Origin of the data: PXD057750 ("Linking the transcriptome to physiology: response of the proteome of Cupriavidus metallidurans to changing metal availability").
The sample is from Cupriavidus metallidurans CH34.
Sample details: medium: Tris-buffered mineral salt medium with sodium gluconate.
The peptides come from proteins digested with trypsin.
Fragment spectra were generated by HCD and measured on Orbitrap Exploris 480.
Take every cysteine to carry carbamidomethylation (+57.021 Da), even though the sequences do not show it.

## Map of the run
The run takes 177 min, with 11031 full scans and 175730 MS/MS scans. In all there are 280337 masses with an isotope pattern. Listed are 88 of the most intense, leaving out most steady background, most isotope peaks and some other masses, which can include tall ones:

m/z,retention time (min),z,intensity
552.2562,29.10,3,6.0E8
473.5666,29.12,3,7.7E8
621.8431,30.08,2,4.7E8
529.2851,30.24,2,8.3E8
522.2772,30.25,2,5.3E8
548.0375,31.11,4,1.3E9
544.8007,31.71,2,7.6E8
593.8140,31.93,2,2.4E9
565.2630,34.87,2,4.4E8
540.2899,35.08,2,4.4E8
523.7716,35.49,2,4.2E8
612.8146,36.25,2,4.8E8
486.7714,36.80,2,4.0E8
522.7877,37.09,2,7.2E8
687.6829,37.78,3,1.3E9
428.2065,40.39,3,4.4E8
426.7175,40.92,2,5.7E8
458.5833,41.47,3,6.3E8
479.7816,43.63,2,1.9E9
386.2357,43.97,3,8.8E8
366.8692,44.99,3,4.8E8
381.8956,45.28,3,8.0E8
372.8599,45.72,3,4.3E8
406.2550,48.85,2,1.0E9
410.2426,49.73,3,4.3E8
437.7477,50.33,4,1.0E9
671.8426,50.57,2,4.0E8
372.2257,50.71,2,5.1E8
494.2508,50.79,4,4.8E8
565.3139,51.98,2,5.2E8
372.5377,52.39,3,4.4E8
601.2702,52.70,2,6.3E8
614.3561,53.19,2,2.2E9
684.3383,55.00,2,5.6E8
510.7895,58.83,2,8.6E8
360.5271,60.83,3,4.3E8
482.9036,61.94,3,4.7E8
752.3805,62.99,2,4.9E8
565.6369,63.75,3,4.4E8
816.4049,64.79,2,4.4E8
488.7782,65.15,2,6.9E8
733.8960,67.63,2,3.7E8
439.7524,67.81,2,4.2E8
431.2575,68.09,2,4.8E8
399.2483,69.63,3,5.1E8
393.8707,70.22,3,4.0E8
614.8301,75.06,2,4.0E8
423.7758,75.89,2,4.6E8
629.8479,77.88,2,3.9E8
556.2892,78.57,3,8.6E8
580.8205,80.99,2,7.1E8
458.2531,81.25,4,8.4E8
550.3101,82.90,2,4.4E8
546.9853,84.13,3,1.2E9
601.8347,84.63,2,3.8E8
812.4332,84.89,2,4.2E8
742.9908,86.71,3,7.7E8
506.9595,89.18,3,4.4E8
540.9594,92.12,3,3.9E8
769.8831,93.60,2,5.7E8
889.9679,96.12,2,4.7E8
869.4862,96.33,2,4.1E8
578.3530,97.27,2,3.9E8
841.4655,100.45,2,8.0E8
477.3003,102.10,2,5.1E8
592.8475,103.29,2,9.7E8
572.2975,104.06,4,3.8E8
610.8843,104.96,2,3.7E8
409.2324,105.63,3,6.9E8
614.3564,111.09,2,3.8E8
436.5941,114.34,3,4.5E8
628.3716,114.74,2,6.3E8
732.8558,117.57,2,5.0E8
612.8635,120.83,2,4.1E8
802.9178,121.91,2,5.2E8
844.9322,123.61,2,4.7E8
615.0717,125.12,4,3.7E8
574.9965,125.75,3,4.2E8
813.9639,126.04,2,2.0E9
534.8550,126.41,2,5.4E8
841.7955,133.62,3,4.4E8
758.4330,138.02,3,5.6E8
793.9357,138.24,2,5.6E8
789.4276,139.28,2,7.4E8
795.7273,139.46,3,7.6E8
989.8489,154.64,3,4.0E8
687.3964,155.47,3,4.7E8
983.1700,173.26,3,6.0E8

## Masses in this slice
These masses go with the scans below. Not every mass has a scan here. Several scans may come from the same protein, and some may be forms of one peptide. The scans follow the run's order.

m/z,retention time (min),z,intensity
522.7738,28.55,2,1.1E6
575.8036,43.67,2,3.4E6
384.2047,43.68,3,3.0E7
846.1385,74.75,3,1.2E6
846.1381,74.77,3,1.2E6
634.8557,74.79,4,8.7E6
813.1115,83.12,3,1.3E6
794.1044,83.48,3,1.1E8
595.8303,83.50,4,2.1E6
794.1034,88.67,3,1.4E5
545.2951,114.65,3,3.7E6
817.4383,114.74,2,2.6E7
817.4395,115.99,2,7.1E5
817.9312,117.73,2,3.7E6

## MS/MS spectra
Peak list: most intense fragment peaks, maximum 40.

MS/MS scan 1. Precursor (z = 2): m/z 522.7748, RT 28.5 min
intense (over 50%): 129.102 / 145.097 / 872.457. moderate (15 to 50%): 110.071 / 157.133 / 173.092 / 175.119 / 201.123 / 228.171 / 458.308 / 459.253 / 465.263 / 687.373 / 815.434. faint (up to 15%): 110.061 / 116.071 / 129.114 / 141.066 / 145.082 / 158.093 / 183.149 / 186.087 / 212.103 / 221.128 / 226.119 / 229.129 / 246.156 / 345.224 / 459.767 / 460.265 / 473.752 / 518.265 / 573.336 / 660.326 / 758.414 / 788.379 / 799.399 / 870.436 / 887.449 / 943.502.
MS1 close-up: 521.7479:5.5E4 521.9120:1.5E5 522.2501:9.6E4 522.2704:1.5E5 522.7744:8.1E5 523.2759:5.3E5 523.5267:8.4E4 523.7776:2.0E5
Ion assignments: [(175.119, "y1"), (246.156, "y2"), (345.224, "y3"), (458.308, "y4"), (573.336, "y5"), (687.373, "y6"), (758.414, "y7"), (815.434, "y8"), (872.457, "y9"), (943.502, "y10"), (173.092, "b2"), (799.399, "b9"), (870.436, "b10"), (158.093, "y1-NH3"), (229.129, "y2-NH3"), (212.103, "b3-H2O"), (145.097, "a2"), (186.087, "internal AN"), (129.114, "immonium R")]
Ranking:
- TAGGANDLVAR: very strong, 99%
From: Extra-cytoplasmic Solute Receptor (bug, Q1LIS8)

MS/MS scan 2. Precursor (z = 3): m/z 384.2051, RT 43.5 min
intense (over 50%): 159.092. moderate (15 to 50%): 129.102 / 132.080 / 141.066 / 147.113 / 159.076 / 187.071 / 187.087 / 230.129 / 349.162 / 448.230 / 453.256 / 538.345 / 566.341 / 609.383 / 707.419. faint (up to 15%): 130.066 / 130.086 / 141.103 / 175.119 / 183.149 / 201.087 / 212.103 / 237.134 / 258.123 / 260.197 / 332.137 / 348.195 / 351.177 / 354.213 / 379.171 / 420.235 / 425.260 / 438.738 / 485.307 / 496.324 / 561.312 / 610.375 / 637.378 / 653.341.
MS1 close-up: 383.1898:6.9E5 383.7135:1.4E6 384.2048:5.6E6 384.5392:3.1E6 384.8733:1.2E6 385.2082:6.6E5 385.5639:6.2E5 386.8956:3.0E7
Ion assignments: [(147.113, "y1"), (260.197, "y2"), (496.324, "y4"), (707.419, "y6"), (354.213, "y6++"), (187.071, "b2"), (129.102, "y1-H2O"), (130.086, "y1-NH3"), (438.738, "y7-NH3++"), (159.076, "a2"), (212.103, "internal PN"), (230.129, "internal AW-CO"), (237.134, "internal HV"), (258.123, "internal AW"), (349.162, "internal PNH"), (351.177, "internal NHV"), (448.230, "internal PNHV"), (561.312, "internal PNHVI"), (159.092, "immonium W")]
Ranking:
- ADAWPNHVIK: very strong, 99%
From: Extra-cytoplasmic Solute Receptor (bug, Q1LIS8)

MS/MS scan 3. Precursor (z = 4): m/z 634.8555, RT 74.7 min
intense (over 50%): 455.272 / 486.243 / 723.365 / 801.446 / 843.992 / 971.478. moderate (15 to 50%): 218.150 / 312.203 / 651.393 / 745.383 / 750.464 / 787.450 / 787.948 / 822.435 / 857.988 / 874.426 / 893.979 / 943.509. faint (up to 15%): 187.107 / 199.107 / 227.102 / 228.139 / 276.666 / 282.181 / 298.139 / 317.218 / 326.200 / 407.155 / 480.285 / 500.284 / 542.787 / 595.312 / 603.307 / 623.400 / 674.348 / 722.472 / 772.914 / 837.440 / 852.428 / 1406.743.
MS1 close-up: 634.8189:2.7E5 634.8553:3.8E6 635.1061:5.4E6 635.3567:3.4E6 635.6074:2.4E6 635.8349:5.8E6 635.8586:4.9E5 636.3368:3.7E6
Ion assignments: [(218.150, "y2"), (317.218, "y3"), (480.285, "y4"), (595.312, "y5"), (723.365, "y7"), (822.435, "y8"), (772.914, "y16++"), (837.440, "y17++"), (893.979, "y18++"), (943.509, "y19++"), (455.272, "b4"), (228.139, "b4++"), (276.666, "b5++"), (651.393, "b6"), (326.200, "b6++"), (750.464, "b7"), (801.446, "b16++"), (857.988, "b17++"), (623.400, "a6"), (407.155, "internal GADY")]
Ranking:
- RIGQPVVIENRPGAGGIVGADYVAK: very strong, 99%
From: Extra-cytoplasmic Solute Receptor (bug, Q1LIS8)
Likely interfering peptide: VSLPEAAALEDR, 2+, precursor 635.84. Ions: b2 187.107, y5 603.307, y6 674.348, y7 745.383, y8 874.426, y9 971.478

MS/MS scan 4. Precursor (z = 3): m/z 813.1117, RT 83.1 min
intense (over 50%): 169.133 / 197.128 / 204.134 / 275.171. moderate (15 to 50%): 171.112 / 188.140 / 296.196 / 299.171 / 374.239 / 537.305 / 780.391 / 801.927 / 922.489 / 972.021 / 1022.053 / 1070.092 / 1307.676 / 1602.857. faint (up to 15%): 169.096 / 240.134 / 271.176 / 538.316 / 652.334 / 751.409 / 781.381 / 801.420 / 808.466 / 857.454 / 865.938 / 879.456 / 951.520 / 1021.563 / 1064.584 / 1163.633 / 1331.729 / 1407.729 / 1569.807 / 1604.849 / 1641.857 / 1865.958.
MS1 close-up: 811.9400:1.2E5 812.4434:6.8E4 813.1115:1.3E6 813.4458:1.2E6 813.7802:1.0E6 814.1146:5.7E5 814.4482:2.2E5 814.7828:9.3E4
Ion assignments: no assignments
Ranking: unknown

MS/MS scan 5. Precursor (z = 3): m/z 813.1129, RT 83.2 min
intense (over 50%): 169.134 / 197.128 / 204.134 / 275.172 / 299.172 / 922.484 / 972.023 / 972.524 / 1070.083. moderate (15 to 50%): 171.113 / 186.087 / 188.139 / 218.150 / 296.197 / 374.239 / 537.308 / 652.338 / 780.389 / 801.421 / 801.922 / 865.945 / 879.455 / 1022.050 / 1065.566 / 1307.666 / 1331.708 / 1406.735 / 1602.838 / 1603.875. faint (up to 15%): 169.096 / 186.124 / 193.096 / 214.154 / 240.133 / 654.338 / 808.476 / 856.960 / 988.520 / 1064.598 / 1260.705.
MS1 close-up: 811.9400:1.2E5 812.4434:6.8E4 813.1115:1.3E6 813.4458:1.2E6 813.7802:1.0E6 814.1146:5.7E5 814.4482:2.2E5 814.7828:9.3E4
Ion assignments: no assignments
Ranking: none found

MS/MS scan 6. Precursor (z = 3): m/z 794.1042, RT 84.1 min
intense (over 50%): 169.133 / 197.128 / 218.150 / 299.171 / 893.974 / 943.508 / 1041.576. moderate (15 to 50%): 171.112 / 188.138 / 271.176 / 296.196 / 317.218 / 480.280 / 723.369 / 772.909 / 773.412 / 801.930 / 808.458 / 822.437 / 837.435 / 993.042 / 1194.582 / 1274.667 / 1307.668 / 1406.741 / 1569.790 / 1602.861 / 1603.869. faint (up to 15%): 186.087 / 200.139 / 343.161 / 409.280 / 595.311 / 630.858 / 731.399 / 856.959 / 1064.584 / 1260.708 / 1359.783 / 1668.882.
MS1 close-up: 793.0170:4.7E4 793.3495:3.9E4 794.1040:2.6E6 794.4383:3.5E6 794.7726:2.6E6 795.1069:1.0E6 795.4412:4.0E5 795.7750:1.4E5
Relative to scan 3, the neutral mass is about 156.10 Da lighter. Shared peaks include that scan's y4, y5, y7, y8, y16++, y17++, y18++ and y19++. Moved by the same mass: scan 3's b4 to 299.171 (b3 here).
Ion assignments: [(218.150, "y2"), (317.218, "y3"), (480.280, "y4"), (595.311, "y5"), (723.369, "y7"), (822.437, "y8"), (1274.667, "y14"), (772.909, "y16++"), (837.435, "y17++"), (893.974, "y18++"), (943.508, "y19++"), (993.042, "y20++"), (1041.576, "y21++"), (171.112, "b2"), (299.171, "b3"), (1260.708, "b12"), (630.858, "b12++"), (200.139, "y2-H2O"), (271.176, "a3"), (169.133, "internal PV-CO"), (186.087, "internal GQ"), (197.128, "internal PV"), (296.196, "internal PVV"), (343.161, "internal VGAD"), (409.280, "internal PVVI"), (773.412, "y16++ isotope")]
Ranking:
- IGQPVVIENRPGAGGIVGADYVAK: very strong, 99%
From: Extra-cytoplasmic Solute Receptor (bug, Q1LIS8)

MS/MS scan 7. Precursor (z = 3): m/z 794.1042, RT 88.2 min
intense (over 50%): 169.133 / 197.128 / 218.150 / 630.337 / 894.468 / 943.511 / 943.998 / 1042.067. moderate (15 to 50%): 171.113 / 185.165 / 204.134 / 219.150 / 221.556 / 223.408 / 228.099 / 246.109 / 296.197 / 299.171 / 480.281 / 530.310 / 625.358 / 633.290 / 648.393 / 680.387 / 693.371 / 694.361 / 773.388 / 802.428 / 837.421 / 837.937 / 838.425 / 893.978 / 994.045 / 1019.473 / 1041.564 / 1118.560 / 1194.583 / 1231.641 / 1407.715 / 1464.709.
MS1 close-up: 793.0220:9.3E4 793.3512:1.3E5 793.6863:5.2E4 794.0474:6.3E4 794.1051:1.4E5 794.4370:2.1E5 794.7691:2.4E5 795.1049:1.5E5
Same precursor as scan 6, but 4 min later. The peaks in common include that scan's b2, b3, y2, y4, y18++, y19++ and y21++.
Ion assignments: [(218.150, "y2"), (480.281, "y4"), (893.978, "y18++"), (943.511, "y19++"), (1041.564, "y21++"), (171.113, "b2"), (299.171, "b3"), (296.197, "internal PVV"), (1042.067, "y21++ isotope")]
Ranking:
- IGQPVVIENRPGAGGIVGADYVAK: strong, 90%
From: Extra-cytoplasmic Solute Receptor (bug, Q1LIS8)

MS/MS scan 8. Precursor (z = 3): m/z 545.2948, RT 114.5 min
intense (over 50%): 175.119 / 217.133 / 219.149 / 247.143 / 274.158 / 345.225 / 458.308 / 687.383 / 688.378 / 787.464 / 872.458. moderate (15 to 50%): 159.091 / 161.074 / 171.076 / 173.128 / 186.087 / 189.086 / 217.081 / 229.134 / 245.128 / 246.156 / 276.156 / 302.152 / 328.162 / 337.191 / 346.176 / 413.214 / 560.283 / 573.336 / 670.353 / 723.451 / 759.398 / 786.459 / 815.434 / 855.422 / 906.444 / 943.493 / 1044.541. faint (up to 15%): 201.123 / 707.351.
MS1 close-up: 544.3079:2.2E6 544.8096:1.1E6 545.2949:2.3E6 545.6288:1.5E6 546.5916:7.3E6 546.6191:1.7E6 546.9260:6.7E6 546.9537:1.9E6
Against scan 1, this peptide measures about 589.33 Da heavier. Recurring here: that scan's y2, y3, y4, y5, y6, y8, y9 and y10.
Ion assignments: [(175.119, "y1"), (246.156, "y2"), (345.225, "y3"), (458.308, "y4"), (573.336, "y5"), (687.383, "y6"), (815.434, "y8"), (872.458, "y9"), (943.493, "y10"), (1044.541, "y11"), (247.143, "b2"), (670.353, "y6-NH3"), (855.422, "y9-NH3"), (229.134, "b2-H2O"), (219.149, "a2"), (186.087, "internal AN"), (217.133, "internal PF-CO"), (245.128, "internal PF"), (328.162, "internal PFT-H2O"), (346.176, "internal PFT")]
Ranking:
- FVVPFTAGGANDLVAR: very strong, 99%
From: Extra-cytoplasmic Solute Receptor (bug, Q1LIS8)

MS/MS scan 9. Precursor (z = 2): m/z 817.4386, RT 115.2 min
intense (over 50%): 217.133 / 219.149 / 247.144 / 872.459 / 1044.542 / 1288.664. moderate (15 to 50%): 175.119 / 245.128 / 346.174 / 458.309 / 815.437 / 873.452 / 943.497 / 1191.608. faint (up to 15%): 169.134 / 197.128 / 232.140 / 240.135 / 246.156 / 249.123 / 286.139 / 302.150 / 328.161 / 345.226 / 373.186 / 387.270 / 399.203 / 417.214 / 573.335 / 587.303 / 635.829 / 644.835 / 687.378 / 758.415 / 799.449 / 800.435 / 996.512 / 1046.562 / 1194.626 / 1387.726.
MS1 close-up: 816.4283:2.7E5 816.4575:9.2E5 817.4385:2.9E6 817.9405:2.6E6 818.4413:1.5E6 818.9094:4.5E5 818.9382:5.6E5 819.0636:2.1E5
The same neutral mass as scan 8, in a different charge state. Recurring here: scan 8's y3, y4, y5, y6, y8, y9, y10 and y11.
Ion assignments: [(175.119, "y1"), (246.156, "y2"), (345.226, "y3"), (458.309, "y4"), (573.335, "y5"), (687.378, "y6"), (758.415, "y7"), (815.437, "y8"), (872.459, "y9"), (943.497, "y10"), (1044.542, "y11"), (1191.608, "y12"), (1288.664, "y13"), (644.835, "y13++"), (1387.726, "y14"), (247.144, "b2"), (587.303, "y12-H2O++"), (635.829, "y13-H2O++"), (219.149, "a2"), (169.134, "internal VP-CO"), (197.128, "internal VP"), (217.133, "internal PF-CO"), (245.128, "internal PF"), (249.123, "internal FT"), (346.174, "internal PFT"), (417.214, "internal PFTA")]
Ranking:
- FVVPFTAGGANDLVAR: very strong, 99%
From: Extra-cytoplasmic Solute Receptor (bug, Q1LIS8)

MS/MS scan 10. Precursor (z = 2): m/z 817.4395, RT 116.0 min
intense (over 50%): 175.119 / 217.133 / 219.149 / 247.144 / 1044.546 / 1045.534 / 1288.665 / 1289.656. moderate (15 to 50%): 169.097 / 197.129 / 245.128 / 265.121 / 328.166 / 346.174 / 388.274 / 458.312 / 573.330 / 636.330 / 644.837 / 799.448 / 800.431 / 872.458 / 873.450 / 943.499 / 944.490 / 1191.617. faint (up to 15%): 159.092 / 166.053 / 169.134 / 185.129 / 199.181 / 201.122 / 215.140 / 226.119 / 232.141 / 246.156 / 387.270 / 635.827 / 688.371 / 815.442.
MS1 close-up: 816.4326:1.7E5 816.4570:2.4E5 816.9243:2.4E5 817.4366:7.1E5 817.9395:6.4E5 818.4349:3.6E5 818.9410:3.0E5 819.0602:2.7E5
The same precursor as scan 9. Recurring here: scan 9's y5, y8, y9, y10, y11, y12, y13 and y13++.
Ion assignments: [(175.119, "y1"), (246.156, "y2"), (458.312, "y4"), (573.330, "y5"), (815.442, "y8"), (872.458, "y9"), (943.499, "y10"), (1044.546, "y11"), (1191.617, "y12"), (1288.665, "y13"), (644.837, "y13++"), (247.144, "b2"), (1289.656, "b13"), (635.827, "y13-H2O++"), (636.330, "y13-NH3++"), (219.149, "a2"), (169.134, "internal VP-CO"), (197.129, "internal VP"), (217.133, "internal PF-CO"), (245.128, "internal PF"), (328.166, "internal PFT-H2O"), (346.174, "internal PFT")]
Ranking:
- FVVPFTAGGANDLVAR: very strong, 99%
From: Extra-cytoplasmic Solute Receptor (bug, Q1LIS8)

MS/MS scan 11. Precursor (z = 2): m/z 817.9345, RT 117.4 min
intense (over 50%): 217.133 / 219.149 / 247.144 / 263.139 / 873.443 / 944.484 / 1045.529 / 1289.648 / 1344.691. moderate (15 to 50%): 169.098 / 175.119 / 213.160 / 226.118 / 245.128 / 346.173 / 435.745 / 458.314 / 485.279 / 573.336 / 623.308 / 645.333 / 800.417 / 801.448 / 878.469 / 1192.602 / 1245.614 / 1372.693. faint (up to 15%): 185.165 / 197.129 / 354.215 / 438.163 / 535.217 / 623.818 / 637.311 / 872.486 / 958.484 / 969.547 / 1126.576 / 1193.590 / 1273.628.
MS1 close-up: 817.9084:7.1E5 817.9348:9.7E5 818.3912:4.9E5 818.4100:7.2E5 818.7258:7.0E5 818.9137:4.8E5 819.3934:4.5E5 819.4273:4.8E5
Relative to scan 10, the neutral mass is about 0.99 Da heavier. The peaks in common include that scan's b2, y1, y4 and y5. Shifted by that mass: that scan's y9 to 873.443, y10 to 944.484, y11 to 1045.529, y12 to 1192.602, y13 to 1289.648.
Ion assignments: [(175.119, "y1"), (458.314, "y4"), (573.336, "y5"), (873.443, "y9"), (944.484, "y10"), (1045.529, "y11"), (1192.602, "y12"), (1289.648, "y13"), (645.333, "y13++"), (247.144, "b2"), (1273.628, "b13-NH3"), (1372.693, "b14-NH3"), (219.149, "a2"), (185.165, "internal LV-CO"), (197.129, "internal VP"), (213.160, "internal LV"), (217.133, "internal PF-CO"), (245.128, "internal PF")]
Ranking:
- FVVPFTAGGAN(+0.98)DLVAR: strong, 95%
From: Extra-cytoplasmic Solute Receptor (bug, Q1LIS8)

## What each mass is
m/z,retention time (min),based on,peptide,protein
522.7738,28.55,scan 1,TAGGANDLVAR,bug
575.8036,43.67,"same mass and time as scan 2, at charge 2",ADAWPNHVIK,bug
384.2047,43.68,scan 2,ADAWPNHVIK,bug
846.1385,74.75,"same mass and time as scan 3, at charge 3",RIGQPVVIENRPGAGGIVGADYVAK,bug
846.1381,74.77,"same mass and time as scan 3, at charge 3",RIGQPVVIENRPGAGGIVGADYVAK,bug
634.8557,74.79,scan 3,RIGQPVVIENRPGAGGIVGADYVAK,bug
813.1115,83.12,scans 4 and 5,unlabelled,-
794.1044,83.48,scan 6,IGQPVVIENRPGAGGIVGADYVAK,bug
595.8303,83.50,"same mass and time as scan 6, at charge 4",IGQPVVIENRPGAGGIVGADYVAK,bug
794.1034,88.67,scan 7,IGQPVVIENRPGAGGIVGADYVAK,bug
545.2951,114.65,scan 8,FVVPFTAGGANDLVAR,bug
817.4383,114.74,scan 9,FVVPFTAGGANDLVAR,bug
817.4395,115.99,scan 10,FVVPFTAGGANDLVAR,bug
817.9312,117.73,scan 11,FVVPFTAGGAN(+0.98)DLVAR,bug

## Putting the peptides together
- Scans 1, 2, 3, 6, 7, 8, 9, 10 and 11: 5 peptides of Extra-cytoplasmic Solute Receptor (bug, Q1LIS8). These scans cover residues 27-52 and 61-85 of its 323 residues.